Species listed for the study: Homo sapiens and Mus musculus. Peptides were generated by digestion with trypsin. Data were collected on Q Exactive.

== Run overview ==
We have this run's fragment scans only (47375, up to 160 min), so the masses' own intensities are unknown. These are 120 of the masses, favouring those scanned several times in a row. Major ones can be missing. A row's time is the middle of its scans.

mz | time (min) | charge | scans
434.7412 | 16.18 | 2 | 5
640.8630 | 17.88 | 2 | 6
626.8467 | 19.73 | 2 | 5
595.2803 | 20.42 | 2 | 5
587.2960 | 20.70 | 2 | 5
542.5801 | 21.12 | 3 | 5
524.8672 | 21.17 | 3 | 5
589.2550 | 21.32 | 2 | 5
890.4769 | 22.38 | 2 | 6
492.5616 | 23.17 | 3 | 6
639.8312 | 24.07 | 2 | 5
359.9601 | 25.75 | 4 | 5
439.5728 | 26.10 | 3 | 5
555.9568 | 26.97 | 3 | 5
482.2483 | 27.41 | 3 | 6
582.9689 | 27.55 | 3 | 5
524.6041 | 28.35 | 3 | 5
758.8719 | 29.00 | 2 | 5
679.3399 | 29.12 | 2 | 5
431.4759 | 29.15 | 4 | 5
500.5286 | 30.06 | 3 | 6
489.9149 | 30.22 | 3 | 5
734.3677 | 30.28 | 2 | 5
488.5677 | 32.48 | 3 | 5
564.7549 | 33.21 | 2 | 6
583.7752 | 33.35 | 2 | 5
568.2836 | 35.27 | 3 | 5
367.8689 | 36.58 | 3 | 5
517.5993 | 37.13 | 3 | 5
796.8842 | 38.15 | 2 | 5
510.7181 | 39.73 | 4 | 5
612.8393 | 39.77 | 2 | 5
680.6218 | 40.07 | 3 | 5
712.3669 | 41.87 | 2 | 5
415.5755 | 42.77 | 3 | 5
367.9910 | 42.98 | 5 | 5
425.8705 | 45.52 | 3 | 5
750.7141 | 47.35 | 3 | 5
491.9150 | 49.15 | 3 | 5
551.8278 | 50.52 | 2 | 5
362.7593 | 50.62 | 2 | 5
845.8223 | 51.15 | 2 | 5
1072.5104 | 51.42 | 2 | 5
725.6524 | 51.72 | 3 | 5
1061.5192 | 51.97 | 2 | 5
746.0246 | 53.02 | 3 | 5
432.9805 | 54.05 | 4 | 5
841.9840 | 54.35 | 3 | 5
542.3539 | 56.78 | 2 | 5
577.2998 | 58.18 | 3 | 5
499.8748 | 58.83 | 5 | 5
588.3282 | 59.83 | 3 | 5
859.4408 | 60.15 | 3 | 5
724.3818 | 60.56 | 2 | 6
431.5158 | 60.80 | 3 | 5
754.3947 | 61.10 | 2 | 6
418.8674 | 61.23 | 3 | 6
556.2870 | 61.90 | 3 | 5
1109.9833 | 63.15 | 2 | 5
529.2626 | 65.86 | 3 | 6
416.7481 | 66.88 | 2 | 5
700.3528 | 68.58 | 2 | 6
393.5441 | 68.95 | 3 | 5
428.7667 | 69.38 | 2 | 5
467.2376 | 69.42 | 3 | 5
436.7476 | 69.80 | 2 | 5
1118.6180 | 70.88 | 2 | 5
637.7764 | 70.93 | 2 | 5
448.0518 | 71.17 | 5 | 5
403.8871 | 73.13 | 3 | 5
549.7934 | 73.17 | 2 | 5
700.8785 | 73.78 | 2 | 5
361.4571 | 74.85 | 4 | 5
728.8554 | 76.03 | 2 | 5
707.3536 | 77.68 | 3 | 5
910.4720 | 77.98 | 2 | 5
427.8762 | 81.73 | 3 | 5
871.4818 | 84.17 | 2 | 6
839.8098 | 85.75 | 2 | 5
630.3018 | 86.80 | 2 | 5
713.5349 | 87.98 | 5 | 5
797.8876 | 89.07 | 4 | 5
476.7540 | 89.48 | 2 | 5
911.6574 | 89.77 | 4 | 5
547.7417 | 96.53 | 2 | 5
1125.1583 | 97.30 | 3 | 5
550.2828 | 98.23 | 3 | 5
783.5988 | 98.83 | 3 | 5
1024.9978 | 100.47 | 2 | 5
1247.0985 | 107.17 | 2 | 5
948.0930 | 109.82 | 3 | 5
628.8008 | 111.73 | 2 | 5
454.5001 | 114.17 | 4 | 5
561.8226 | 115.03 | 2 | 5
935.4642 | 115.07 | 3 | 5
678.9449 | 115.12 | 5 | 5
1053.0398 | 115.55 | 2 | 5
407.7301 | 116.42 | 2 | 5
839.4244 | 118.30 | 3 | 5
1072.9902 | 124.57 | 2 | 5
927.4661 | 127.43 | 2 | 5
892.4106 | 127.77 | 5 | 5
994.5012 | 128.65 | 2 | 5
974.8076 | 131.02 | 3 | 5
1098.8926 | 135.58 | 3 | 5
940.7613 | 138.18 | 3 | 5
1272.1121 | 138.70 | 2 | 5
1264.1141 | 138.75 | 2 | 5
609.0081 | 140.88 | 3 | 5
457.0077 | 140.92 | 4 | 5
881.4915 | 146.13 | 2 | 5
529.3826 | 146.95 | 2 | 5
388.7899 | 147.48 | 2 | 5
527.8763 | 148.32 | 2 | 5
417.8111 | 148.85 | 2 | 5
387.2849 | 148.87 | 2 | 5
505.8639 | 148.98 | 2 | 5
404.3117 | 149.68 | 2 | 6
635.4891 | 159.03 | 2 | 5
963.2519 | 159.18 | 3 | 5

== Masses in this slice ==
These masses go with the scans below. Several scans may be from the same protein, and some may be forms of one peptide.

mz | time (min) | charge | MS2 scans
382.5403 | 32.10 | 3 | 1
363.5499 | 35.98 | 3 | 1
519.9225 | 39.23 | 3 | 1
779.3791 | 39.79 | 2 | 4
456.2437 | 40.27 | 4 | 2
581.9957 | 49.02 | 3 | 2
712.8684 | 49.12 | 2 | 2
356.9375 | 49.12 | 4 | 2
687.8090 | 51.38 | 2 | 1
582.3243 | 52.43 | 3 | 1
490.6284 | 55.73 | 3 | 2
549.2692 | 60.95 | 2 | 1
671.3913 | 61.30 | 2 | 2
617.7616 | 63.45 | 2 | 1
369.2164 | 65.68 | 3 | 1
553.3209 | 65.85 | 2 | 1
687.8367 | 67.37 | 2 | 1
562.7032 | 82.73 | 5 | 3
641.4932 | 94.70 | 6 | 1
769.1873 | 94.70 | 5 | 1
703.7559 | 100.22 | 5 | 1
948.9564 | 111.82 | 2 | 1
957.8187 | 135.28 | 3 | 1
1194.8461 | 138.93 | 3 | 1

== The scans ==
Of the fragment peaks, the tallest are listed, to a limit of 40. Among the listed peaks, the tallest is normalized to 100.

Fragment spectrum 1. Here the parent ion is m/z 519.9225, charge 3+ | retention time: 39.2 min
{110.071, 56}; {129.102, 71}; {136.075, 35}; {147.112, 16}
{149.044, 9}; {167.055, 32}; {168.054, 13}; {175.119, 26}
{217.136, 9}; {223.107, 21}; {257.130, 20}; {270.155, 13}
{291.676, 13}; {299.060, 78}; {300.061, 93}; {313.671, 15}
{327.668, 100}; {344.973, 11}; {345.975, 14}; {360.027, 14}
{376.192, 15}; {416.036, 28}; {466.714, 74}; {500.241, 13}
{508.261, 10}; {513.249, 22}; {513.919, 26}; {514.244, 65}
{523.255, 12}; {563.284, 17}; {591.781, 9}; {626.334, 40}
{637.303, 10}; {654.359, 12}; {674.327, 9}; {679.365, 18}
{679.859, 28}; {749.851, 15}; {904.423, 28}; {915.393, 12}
Matched peaks:
175.119  y1
376.192  y3
513.249  y4
257.130  y4++
626.334  y5
313.671  y5++
904.423  y7
270.155  b4++
327.668  b5++
466.714  b7++
523.255  b8++
591.781  b9++
637.303  b5-NH3
915.393  b7-NH3
513.919  precursor-H2O+++
514.244  precursor-NH3+++
110.071  Imm-H
136.075  Imm-Y
ID: RRPEDYDIHNSR (confidence 0.99)
From: YTH domain-containing protein 1 (YTHDC1, Q96MU7, Homo sapiens)

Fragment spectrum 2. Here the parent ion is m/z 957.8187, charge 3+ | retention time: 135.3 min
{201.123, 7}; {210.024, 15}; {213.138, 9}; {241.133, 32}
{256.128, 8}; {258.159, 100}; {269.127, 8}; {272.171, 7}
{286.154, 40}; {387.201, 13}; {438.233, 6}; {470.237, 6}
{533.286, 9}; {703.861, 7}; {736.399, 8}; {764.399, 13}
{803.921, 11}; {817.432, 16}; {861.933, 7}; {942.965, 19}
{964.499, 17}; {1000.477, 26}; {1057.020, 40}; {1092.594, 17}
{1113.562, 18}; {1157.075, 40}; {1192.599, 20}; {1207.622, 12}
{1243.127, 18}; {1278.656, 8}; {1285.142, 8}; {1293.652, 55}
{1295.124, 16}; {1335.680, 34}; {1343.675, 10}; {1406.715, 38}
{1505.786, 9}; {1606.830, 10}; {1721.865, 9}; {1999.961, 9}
Matched peaks:
533.286  y4
817.432  y7
964.499  y8
1092.594  y9
1207.622  y10
1278.656  y11
1335.680  y12
1406.715  y13
703.861  y13++
1505.786  y14
1606.830  y15
803.921  y15++
1721.865  y16
942.965  y17++
1999.961  y18
1000.477  y18++
1057.020  y19++
1113.562  y20++
1157.075  y21++
1192.599  y22++
1243.127  y23++
1293.652  y24++
286.154  b2
387.201  b3
1285.142  y24-NH3++
470.237  b4-H2O
258.159  a2
201.123  int(VT)
ID: WVTTASLLDYDTVAGADKFGNIC[+57.0215]VVR (confidence 0.99)
From: Splicing factor 3B subunit 3 (SF3B3, Q15393, Homo sapiens)

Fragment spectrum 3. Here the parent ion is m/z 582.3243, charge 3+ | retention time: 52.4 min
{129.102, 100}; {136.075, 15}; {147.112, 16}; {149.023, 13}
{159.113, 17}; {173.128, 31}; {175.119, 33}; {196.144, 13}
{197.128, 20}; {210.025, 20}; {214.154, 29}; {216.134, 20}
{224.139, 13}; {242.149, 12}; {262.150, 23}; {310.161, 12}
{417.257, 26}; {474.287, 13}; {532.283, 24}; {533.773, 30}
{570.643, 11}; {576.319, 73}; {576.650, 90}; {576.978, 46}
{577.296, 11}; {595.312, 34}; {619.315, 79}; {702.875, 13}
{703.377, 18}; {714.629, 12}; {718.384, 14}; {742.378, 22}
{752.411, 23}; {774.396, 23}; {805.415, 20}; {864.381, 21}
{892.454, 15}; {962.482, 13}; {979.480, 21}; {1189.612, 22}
Matched peaks:
175.119  y1
417.257  y3
532.283  y4
619.315  y5
310.161  y5++
718.384  y6
805.415  y7
892.454  y8
979.480  y9
1189.612  y11
595.312  y11++
702.875  y13++
752.411  y14++
242.149  b2
224.139  b2-H2O
214.154  a2
576.319  precursor-H2O+++
576.650  precursor-NH3+++
216.134  int(SK)
703.377  y13++ M+1
ID: QLVSKPLSSSVSN[+0.9840]NKR (confidence 0.98)
From: YTH domain-containing protein 1 (YTHDC1, Q96MU7, Homo sapiens)

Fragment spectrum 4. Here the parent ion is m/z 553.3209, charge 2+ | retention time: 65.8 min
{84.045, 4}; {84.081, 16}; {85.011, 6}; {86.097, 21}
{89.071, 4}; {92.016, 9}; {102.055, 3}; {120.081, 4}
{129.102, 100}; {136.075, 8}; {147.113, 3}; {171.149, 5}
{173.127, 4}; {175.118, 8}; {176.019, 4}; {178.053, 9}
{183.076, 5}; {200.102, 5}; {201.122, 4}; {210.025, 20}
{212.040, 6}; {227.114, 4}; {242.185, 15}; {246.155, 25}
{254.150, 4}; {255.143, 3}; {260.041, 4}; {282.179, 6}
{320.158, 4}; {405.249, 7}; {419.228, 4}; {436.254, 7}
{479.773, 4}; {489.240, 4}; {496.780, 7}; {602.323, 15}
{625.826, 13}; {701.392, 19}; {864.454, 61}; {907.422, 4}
Matched peaks:
175.118  y1
246.155  y2
489.240  y4
602.323  y5
701.392  y6
864.454  y7
496.780  y8++
242.185  b2
405.249  b3
84.045  Imm-Q-NH3
84.081  Imm-K-NH3
86.097  Imm-L/I
136.075  Imm-Y
ID: LKYVLQDAR (confidence 0.99)
From: YTH domain-containing protein 1 (YTHDC1, Q96MU7, Homo sapiens)

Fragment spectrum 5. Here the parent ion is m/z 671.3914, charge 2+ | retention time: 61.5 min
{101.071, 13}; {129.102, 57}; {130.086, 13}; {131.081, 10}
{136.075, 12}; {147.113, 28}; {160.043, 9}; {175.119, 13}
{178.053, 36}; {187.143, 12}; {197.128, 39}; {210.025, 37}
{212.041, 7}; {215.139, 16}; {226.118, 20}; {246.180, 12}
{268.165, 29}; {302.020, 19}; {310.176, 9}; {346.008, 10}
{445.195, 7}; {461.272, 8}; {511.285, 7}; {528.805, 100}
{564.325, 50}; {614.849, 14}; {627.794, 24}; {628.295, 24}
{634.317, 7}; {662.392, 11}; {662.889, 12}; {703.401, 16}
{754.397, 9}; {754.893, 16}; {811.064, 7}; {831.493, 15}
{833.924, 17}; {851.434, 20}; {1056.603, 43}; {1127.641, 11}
Matched peaks:
147.113  y1
246.180  y2
461.272  y4
703.401  y6
831.493  y7
1056.603  y9
528.805  y9++
1127.641  y10
564.325  y10++
614.849  y11++
215.139  b2
511.285  b5
129.102  y1-H2O
130.086  y1-NH3
197.128  b2-H2O
268.165  b3-H2O
187.143  a2
226.118  int(PQ)
101.071  Imm-Q
ID: LTAPQKELSQVK (confidence 0.99)
From: Tuftelin-interacting protein 11 (TFIP11, Q9UBB9, Homo sapiens)

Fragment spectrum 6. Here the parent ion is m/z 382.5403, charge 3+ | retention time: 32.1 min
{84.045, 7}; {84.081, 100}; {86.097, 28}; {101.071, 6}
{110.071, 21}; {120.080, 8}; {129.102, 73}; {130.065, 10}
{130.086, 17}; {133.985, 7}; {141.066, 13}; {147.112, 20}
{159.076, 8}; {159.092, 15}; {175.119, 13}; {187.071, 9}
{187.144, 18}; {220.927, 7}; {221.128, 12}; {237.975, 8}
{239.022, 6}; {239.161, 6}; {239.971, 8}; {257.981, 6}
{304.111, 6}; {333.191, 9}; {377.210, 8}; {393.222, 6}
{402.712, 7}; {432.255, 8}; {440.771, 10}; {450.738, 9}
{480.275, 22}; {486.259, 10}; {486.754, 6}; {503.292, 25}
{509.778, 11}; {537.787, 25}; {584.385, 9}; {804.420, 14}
Matched peaks:
147.112  y1
333.191  y2
480.275  y7++
537.787  y8++
187.071  b2
129.102  y1-H2O
130.086  y1-NH3
159.076  a2
84.045  Imm-E-H2O
84.081  Imm-K-NH3
159.092  Imm-W
ID: ADKRVNEWK (confidence 0.99)
From: Splicing factor 3B subunit 3 (SF3B3, Q15393, Homo sapiens)

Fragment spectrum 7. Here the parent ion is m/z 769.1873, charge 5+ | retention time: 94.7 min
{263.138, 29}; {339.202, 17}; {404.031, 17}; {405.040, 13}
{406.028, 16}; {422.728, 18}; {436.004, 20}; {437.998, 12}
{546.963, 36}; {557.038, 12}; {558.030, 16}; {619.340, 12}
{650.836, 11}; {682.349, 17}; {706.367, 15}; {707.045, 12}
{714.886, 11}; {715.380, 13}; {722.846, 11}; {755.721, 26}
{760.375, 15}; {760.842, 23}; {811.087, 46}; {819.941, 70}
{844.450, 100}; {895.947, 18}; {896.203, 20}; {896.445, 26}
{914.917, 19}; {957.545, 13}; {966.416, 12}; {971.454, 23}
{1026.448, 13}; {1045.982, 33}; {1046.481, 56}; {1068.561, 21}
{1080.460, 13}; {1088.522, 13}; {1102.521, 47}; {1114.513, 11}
Matched peaks:
619.340  y6
844.450  y8
422.728  y8++
957.545  y9
819.941  y15++
546.963  y15+++
263.138  b2
1045.982  b18++
1102.521  b19++
706.367  y13-NH3++
339.202  int(PLQ)
682.349  int(PLQSQQ)
1046.481  b18++ M+1
ID: VYYSYSQISHKHNVPDDGLPLQSQQLPQSGKEAK (confidence 0.90)
From: Tuftelin-interacting protein 11 (TFIP11, Q9UBB9, Homo sapiens)

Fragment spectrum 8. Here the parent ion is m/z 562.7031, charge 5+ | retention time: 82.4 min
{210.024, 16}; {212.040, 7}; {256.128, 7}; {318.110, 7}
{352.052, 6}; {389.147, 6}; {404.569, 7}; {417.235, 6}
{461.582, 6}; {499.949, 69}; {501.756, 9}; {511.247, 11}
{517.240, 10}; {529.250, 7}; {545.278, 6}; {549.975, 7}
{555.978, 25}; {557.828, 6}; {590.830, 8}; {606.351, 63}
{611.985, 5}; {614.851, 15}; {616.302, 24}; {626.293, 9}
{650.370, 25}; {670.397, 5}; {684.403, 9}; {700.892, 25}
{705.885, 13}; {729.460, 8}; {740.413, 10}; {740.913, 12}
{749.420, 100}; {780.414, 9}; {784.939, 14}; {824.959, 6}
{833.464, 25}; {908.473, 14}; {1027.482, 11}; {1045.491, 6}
Matched peaks: none made
ID: none found

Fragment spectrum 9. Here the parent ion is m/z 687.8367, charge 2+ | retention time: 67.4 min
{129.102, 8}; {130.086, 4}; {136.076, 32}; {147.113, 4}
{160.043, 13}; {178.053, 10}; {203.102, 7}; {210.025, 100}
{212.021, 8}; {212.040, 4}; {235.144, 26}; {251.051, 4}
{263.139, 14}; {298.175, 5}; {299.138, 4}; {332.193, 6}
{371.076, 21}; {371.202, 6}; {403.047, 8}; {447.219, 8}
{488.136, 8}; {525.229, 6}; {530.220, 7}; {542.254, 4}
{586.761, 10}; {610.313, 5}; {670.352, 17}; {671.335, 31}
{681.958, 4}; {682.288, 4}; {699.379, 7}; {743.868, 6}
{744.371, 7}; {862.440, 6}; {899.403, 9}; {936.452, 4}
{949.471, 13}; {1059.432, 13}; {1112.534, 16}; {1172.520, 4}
Matched peaks:
147.113  y1
371.202  y3
699.379  y6
862.440  y7
949.471  y8
1112.534  y9
263.139  b2
129.102  y1-H2O
130.086  y1-NH3
235.144  a2
136.076  Imm-Y
ID: VYYSYSQISHK (confidence 0.99)
From: Tuftelin-interacting protein 11 (TFIP11, Q9UBB9, Homo sapiens)

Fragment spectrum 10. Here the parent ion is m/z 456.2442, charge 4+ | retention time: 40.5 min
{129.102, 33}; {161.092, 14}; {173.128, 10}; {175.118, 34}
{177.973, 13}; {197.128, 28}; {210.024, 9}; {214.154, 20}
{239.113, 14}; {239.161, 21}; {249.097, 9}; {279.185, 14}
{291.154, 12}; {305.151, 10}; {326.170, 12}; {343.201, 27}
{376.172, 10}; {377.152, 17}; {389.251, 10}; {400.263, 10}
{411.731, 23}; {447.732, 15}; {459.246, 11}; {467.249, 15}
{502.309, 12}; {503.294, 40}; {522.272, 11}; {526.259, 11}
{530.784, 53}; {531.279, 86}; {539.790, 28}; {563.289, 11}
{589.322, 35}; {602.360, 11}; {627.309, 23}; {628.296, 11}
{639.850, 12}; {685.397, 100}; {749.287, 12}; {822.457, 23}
Matched peaks:
175.118  y1
400.263  y3
685.397  y6
822.457  y7
411.731  y7++
539.790  y9++
589.322  y10++
639.850  y11++
343.201  b3
467.249  y8-NH3++
530.784  y9-H2O++
531.279  y9-NH3++
326.170  b3-NH3
526.259  b5-H2O
627.309  b6-H2O
628.296  b6-NH3
214.154  a2
ID: QLTSNTVQQHPSTPKR (confidence 0.99)
From: Nuclear factor of activated T-cells 5 (NFAT5, O94916, Homo sapiens)

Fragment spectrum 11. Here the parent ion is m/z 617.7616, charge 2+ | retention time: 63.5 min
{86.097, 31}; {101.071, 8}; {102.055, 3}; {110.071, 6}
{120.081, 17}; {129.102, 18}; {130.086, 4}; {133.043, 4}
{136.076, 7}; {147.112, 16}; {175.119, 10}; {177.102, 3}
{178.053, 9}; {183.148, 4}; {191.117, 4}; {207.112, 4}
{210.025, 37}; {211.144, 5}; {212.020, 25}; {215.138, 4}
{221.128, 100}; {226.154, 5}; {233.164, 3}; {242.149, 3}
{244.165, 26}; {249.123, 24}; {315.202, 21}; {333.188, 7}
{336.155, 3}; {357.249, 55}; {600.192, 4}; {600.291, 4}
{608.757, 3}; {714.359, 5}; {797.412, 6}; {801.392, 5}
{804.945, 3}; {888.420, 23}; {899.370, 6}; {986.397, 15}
Matched peaks:
147.112  y1
244.165  y2
315.202  y3
899.370  y8
986.397  y9
249.123  b2
336.155  b3
129.102  y1-H2O
130.086  y1-NH3
226.154  y2-H2O
714.359  y7-H3PO4
801.392  y8-H3PO4
888.420  y9-H3PO4
221.128  a2
608.757  precursor-H2O++
242.149  int(AVA)
120.081  Imm-F
133.043  Imm-C(cam)
ID: TFSSC[+57.0215]S[+79.9663]AVAPK (confidence 0.80); TFSS[+79.9663]C[+57.0215]SAVAPK (confidence 0.15)

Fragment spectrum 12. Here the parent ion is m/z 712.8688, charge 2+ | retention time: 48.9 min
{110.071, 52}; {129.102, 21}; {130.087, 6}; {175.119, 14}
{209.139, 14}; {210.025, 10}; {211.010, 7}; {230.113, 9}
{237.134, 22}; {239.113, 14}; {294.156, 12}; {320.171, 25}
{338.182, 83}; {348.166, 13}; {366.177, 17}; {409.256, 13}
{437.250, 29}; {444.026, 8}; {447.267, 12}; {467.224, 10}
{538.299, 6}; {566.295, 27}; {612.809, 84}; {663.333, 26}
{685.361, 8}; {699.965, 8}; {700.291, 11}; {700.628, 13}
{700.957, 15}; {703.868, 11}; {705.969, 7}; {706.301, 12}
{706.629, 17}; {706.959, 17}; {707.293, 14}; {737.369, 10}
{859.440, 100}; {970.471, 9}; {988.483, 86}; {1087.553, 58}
Matched peaks:
175.119  y1
447.267  y4
859.440  y7
988.483  y8
1087.553  y9
612.809  y10++
663.333  y11++
338.182  b3
437.250  b4
566.295  b5
970.471  y8-H2O
320.171  b3-H2O
409.256  a4
538.299  a5
703.868  precursor-H2O++
209.139  int(HV-CO)
237.134  int(HV)
239.113  int(TH)
348.166  int(HVE-H2O)
366.177  int(HVE)
467.224  int(THVE)
110.071  Imm-H
ID: VTHVEPWEKGSR (confidence 0.99)
From: Pre-mRNA-splicing factor 38B (PRPF38B, Q5VTL8, Homo sapiens)

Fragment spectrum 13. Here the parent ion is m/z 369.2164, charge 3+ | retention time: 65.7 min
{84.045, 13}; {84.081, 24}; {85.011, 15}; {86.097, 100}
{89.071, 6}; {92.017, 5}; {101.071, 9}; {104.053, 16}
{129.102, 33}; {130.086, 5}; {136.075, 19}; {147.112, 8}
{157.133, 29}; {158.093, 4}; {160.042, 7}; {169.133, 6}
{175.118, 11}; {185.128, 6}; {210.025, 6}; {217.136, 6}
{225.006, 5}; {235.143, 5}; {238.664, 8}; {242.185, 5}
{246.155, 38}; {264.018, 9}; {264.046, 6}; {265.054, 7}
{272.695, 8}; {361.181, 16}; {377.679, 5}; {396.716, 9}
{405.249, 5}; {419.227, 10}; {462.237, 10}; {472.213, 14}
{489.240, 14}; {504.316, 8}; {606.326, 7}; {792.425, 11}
Same neutral mass as scan 4, in a different charge state and at about the same time. Shared peaks include scan 4's b2, b3, y1, y2 and y4.
Matched peaks:
175.118  y1
246.155  y2
361.181  y3
489.240  y4
242.185  b2
405.249  b3
504.316  b4
158.093  y1-NH3
472.213  y4-NH3
84.045  Imm-Q-NH3
84.081  Imm-K-NH3
86.097  Imm-L/I
101.071  Imm-Q
136.075  Imm-Y
ID: LKYVLQDAR (confidence 0.99)
From: YTH domain-containing protein 1 (YTHDC1, Q96MU7, Homo sapiens)

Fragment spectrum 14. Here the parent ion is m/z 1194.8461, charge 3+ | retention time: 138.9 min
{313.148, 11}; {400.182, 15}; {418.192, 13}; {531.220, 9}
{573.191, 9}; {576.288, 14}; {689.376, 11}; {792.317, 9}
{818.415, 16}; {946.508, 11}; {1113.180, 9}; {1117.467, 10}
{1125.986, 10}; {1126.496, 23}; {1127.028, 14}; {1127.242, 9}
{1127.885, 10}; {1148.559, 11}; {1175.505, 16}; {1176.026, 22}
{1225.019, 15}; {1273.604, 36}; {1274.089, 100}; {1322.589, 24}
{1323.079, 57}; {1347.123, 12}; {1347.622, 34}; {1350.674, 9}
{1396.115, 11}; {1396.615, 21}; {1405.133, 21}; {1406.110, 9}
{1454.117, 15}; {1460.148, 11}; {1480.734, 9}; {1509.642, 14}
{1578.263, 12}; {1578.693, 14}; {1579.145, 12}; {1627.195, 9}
Matched peaks:
576.288  y4
689.376  y5
818.415  y6
946.508  y7
1350.674  y10
1117.467  y17++
1322.589  y21++
1396.115  y22++
418.192  b4
792.317  b7
1125.986  y18-H3PO4++
1347.123  y22-H3PO4++
313.148  b3-H2O
400.182  b4-H2O
531.220  b5-H2O
1126.496  y18-H3PO4++ M+1
1323.079  y21++ M+1
1347.622  y22-H3PO4++ M+1
1396.615  y22++ M+1
ID: TTQSMQDFPVVDS[+79.9663]EEEAEEEFQKELSQWR (confidence 0.80)
From: Tuftelin-interacting protein 11 (TFIP11, Q9UBB9, Homo sapiens), if the peptide is right

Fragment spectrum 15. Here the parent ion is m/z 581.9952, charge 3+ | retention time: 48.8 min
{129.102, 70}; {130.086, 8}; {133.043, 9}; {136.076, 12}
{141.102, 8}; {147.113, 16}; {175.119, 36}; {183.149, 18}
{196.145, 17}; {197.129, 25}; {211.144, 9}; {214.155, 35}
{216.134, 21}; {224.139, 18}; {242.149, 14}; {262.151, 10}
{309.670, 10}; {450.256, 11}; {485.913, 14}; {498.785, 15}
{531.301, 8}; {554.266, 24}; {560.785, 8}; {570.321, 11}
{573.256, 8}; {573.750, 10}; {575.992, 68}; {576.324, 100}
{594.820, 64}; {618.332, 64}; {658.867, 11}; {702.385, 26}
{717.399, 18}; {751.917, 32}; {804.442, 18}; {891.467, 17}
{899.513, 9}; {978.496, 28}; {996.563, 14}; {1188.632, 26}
Relative to scan 3, this peptide measures about 0.99 Da lighter. Shared peaks include that scan's b2 and y1. Shifted by that mass, divided by the ion's charge: scan 3's y4 to 531.301, y5 to 618.332, y5++ to 309.670, y6 to 717.399, y8 to 891.467.
Matched peaks:
175.119  y1
531.301  y4
618.332  y5
309.670  y5++
717.399  y6
891.467  y8
978.496  y9
1188.632  y11
594.820  y11++
658.867  y12++
702.385  y13++
751.917  y14++
242.149  b2
224.139  b2-H2O
214.155  a2
575.992  precursor-H2O+++
576.324  precursor-NH3+++
183.149  int(PL-CO)
211.144  int(PL)
216.134  int(SK)
ID: QLVSKPLSSSVSNNKR (confidence 0.99)
From: YTH domain-containing protein 1 (YTHDC1, Q96MU7, Homo sapiens)

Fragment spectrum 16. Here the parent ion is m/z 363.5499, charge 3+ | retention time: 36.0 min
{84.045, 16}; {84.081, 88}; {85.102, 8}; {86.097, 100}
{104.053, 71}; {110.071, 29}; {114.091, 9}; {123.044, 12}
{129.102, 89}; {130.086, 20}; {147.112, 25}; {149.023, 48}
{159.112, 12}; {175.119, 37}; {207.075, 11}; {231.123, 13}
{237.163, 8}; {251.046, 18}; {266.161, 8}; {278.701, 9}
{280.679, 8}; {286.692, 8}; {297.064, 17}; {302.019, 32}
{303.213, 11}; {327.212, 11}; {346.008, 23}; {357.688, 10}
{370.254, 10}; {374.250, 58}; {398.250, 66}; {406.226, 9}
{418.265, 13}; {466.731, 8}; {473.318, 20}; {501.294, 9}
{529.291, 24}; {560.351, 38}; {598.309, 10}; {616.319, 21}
Matched peaks:
175.119  y1
303.213  y2
374.250  y3
473.318  y4
237.163  y4++
560.351  y5
280.679  y5++
327.212  b3
398.250  b4
529.291  b5
616.319  b6
598.309  b6-H2O
370.254  a4
501.294  a5
84.081  Imm-K-NH3
104.053  Imm-M
ID: RVAAMSVAKR (confidence 0.99)
From: ATP-dependent RNA helicase DHX8 (DHX8, Q14562, Homo sapiens) (or a close relative)

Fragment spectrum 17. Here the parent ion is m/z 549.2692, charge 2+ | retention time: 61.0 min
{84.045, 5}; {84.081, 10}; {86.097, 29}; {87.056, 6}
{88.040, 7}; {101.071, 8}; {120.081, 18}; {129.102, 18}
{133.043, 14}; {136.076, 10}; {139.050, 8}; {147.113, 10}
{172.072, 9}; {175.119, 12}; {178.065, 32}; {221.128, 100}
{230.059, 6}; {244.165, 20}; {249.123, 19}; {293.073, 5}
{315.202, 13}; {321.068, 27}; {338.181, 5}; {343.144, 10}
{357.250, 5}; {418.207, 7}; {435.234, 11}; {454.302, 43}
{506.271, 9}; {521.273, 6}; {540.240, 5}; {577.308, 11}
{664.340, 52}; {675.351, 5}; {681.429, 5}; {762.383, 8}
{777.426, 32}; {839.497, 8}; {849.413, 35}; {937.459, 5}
Matched peaks:
147.113  y1
244.165  y2
315.202  y3
675.351  y7
338.181  y7++
762.383  y8
849.413  y9
249.123  b2
129.102  y1-H2O
221.128  a2
84.081  Imm-K-NH3
120.081  Imm-F
ID: TFSSCSAVAPK (confidence 0.99)

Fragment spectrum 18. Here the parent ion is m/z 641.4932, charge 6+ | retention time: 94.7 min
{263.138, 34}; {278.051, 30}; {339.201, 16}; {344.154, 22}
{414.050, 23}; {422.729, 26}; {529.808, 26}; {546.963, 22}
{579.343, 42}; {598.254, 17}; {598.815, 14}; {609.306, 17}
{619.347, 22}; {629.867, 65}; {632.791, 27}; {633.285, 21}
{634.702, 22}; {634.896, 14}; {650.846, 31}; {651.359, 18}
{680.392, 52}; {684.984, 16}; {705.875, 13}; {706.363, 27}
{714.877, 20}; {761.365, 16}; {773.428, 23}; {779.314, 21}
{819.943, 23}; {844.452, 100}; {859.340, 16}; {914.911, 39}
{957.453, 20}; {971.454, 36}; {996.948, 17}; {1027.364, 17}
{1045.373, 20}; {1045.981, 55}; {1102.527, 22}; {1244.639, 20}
Matched peaks:
619.347  y6
844.452  y8
422.729  y8++
650.846  y12++
714.877  y13++
819.943  y15++
546.963  y15+++
263.138  b2
1045.981  b18++
1102.527  b19++
598.815  y11-NH3++
705.875  y13-H2O++
706.363  y13-NH3++
339.201  int(PLQ)
344.154  int(QSQ)
ID: VYYSYSQISHKHNVPDDGLPLQSQQLPQSGKEAK via the M+2 peak (confidence 0.60)
From: Tuftelin-interacting protein 11 (TFIP11, Q9UBB9, Homo sapiens), if the peptide is right

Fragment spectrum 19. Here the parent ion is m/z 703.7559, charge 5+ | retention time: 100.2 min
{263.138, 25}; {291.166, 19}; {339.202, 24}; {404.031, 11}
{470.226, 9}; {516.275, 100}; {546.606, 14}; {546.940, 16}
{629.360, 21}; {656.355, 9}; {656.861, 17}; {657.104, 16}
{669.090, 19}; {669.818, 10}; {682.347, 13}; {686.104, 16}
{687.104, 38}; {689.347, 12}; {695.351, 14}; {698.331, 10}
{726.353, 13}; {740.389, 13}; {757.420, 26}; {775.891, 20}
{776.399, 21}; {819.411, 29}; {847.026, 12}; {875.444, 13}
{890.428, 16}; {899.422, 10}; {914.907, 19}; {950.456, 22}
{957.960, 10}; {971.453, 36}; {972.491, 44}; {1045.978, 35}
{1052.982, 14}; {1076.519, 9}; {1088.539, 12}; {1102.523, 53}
Matched peaks:
291.166  y3
516.275  y5
629.360  y6
757.420  y7
263.138  b2
1045.978  b18++
1102.523  b19++
740.389  y7-NH3
339.202  int(PLQ)
682.347  int(PLQSQQ)
ID: VYYSYSQISHKHNVPDDGLPLQSQQLPQSGK via the M+1 peak (confidence 0.60)
From: Tuftelin-interacting protein 11 (TFIP11, Q9UBB9, Homo sapiens), if the peptide is right

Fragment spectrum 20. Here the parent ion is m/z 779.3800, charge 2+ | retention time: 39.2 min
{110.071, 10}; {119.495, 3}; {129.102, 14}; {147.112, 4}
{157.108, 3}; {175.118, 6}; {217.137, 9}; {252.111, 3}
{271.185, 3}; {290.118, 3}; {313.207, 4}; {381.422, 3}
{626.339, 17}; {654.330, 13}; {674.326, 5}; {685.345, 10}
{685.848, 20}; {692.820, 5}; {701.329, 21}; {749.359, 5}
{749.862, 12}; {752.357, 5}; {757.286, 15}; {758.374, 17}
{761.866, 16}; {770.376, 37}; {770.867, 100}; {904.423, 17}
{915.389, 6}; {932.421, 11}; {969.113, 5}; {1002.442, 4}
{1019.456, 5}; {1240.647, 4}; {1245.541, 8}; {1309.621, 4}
The same neutral mass as scan 1, in a different charge state and at about the same time. Recurring here: scan 1's y1, y5 and y7.
Matched peaks:
175.118  y1
626.339  y5
904.423  y7
1019.456  y8
1245.541  y10
701.329  y11++
313.207  b2
654.330  b5
932.421  b7
157.108  y1-H2O
1002.442  y8-NH3
692.820  y11-NH3++
915.389  b7-NH3
770.376  precursor-H2O++
770.867  precursor-NH3++
110.071  Imm-H
ID: RRPEDYDIHNSR (confidence 0.99)
From: YTH domain-containing protein 1 (YTHDC1, Q96MU7, Homo sapiens)

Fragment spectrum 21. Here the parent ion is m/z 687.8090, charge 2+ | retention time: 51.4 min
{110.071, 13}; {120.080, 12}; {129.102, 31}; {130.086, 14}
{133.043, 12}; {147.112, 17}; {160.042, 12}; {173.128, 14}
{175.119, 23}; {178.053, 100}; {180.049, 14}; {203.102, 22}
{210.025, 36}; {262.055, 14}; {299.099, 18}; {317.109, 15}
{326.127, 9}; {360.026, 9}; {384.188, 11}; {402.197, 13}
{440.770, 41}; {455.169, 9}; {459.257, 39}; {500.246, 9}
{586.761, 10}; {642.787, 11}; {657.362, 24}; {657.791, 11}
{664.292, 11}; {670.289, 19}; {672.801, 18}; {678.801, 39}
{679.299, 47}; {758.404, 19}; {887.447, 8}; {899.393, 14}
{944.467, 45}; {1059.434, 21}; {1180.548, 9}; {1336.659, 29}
Matched peaks:
175.119  y1
899.393  y7
1059.434  y8
586.761  y9++
203.102  b2
678.801  precursor-H2O++
679.299  precursor-NH3++
120.080  Imm-F
133.043  Imm-C(cam)
ID: TTIC[+57.0215]SSDKFC[+57.0215]R (confidence 0.70)

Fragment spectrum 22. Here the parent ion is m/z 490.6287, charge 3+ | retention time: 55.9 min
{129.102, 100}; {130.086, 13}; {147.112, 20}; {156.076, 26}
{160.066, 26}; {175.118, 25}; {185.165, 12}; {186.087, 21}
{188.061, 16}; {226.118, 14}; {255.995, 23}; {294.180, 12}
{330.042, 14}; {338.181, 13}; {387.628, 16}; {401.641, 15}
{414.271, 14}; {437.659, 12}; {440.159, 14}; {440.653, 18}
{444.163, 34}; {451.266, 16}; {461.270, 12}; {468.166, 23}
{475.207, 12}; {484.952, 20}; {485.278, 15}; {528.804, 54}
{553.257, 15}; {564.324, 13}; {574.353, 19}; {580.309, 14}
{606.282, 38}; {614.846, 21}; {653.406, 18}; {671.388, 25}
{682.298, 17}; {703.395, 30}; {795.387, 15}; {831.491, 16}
Against scan 5, this peptide measures about 128.10 Da heavier. Recurring here: that scan's y1, y4, y6, y7, y9++, y10++ and y11++.
Matched peaks:
147.112  y1
461.270  y4
574.353  y5
703.395  y6
831.491  y7
528.804  y9++
564.324  y10++
614.846  y11++
671.388  y12++
414.271  b4
129.102  y1-H2O
130.086  y1-NH3
484.952  precursor-NH3+++
ID: KLTAPQKELSQVK (confidence 0.99)
From: Tuftelin-interacting protein 11 (TFIP11, Q9UBB9, Homo sapiens)

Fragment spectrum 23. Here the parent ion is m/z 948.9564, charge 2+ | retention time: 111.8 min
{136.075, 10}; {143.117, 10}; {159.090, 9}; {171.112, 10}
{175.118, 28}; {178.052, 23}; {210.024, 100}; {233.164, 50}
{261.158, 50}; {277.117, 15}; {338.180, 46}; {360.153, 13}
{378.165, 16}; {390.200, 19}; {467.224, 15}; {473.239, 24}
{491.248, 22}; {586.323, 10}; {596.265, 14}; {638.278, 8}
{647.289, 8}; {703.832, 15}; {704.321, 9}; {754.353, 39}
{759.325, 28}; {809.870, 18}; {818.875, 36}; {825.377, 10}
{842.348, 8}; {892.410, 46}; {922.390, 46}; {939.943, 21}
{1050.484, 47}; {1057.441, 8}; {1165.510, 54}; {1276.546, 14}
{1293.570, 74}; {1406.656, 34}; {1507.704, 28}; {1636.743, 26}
Matched peaks:
175.118  y1
338.180  y2
467.224  y3
596.265  y4
759.325  y5
922.390  y6
1050.484  y7
1165.510  y8
1293.570  y9
647.289  y9++
1406.656  y10
703.832  y10++
1507.704  y11
754.353  y11++
1636.743  y12
818.875  y12++
892.410  y13++
261.158  b2
390.200  b3
491.248  b4
1276.546  y9-NH3
638.278  y9-H2O++
809.870  y12-H2O++
473.239  b4-H2O
586.323  b5-H2O
233.164  a2
939.943  precursor-H2O++
277.117  int(FE)
360.153  int(FET-H2O)
378.165  int(FET)
136.075  Imm-Y
ID: IFETLQDKYYEEYR (confidence 0.99)
From: Tuftelin-interacting protein 11 (TFIP11, Q9UBB9, Homo sapiens)

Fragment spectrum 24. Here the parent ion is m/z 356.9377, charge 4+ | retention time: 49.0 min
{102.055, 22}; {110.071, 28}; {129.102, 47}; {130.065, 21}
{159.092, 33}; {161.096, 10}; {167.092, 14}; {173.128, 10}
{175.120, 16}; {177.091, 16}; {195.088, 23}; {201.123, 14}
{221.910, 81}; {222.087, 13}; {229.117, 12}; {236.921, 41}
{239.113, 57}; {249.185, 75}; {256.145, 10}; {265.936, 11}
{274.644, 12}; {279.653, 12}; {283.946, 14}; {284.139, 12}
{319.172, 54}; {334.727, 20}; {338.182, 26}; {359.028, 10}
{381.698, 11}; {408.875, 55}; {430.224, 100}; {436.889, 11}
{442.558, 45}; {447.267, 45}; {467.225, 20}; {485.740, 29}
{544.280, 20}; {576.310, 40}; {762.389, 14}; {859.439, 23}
The same neutral mass as scan 12, in a different charge state and at about the same time. The peaks in common include that scan's b3, y1, y4 and y7.
Matched peaks:
175.120  y1
319.172  y3
447.267  y4
576.310  y5
762.389  y6
381.698  y6++
859.439  y7
430.224  y7++
544.280  y9++
408.875  y10+++
442.558  y11+++
201.123  b2
338.182  b3
279.653  y5-H2O++
485.740  y8-H2O++
274.644  b5-H2O++
173.128  a2
229.117  int(VE)
239.113  int(TH)
256.145  int(PW-CO)
284.139  int(PW)
467.225  int(THVE)
102.055  Imm-E
110.071  Imm-H
159.092  Imm-W
ID: VTHVEPWEKGSR (confidence 0.99)
From: Pre-mRNA-splicing factor 38B (PRPF38B, Q5VTL8, Homo sapiens)

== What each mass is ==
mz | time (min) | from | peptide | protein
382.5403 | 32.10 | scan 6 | ADKRVNEWK | SF3B3
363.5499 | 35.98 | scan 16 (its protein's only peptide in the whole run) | RVAAMSVAKR | DHX8 (or a close relative) (rests on one peptide)
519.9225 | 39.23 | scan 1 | RRPEDYDIHNSR | YTHDC1
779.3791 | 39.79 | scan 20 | RRPEDYDIHNSR | YTHDC1
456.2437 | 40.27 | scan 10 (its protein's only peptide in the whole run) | QLTSNTVQQHPSTPKR | NFAT5 (rests on one peptide)
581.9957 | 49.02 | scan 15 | QLVSKPLSSSVSNNKR | YTHDC1
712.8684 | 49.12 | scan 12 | VTHVEPWEKGSR | PRPF38B
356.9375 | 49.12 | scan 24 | VTHVEPWEKGSR | PRPF38B
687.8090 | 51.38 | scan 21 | TTIC[+57.0215]SSDKFC[+57.0215]R (uncertain) | -
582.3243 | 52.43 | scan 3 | QLVSKPLSSSVSN[+0.9840]NKR | YTHDC1
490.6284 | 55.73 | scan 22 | KLTAPQKELSQVK | TFIP11
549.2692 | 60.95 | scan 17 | TFSSCSAVAPK | -
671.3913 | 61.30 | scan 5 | LTAPQKELSQVK | TFIP11
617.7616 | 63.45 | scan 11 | TFSSC[+57.0215]S[+79.9663]AVAPK (site uncertain) | -
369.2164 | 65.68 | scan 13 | LKYVLQDAR | YTHDC1
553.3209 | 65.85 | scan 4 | LKYVLQDAR | YTHDC1
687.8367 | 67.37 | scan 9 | VYYSYSQISHK | TFIP11
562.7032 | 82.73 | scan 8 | unassigned | -
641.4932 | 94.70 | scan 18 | VYYSYSQISHKHNVPDDGLPLQSQQLPQSGKEAK via the M+2 peak (uncertain) | TFIP11, if the peptide is right
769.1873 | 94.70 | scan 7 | VYYSYSQISHKHNVPDDGLPLQSQQLPQSGKEAK | TFIP11
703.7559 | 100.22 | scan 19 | VYYSYSQISHKHNVPDDGLPLQSQQLPQSGK via the M+1 peak (uncertain) | TFIP11, if the peptide is right
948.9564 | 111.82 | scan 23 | IFETLQDKYYEEYR | TFIP11
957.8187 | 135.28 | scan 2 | WVTTASLLDYDTVAGADKFGNIC[+57.0215]VVR | SF3B3
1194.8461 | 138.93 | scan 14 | TTQSMQDFPVVDS[+79.9663]EEEAEEEFQKELSQWR (uncertain) | TFIP11, if the peptide is right

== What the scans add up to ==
- Scans 1, 3, 4, 13, 15 and 20: 3 peptides of YTH domain-containing protein 1 (YTHDC1, Q96MU7, Homo sapiens). These scans cover residues 68-83, 348-356 and 535-546 of its 727 residues.
- Scans 2 and 6: 2 peptides of Splicing factor 3B subunit 3 (SF3B3, Q15393, Homo sapiens). These scans cover residues 529-537 and 1032-1057 of its 1217 residues.
- Scans 5, 7, 9, 22 and 23: 5 peptides of Tuftelin-interacting protein 11 (TFIP11, Q9UBB9, Homo sapiens). These scans cover residues 255-267, 278-311 and 403-416 of its 837 residues. Scans 14, 18 and 19 may belong here too.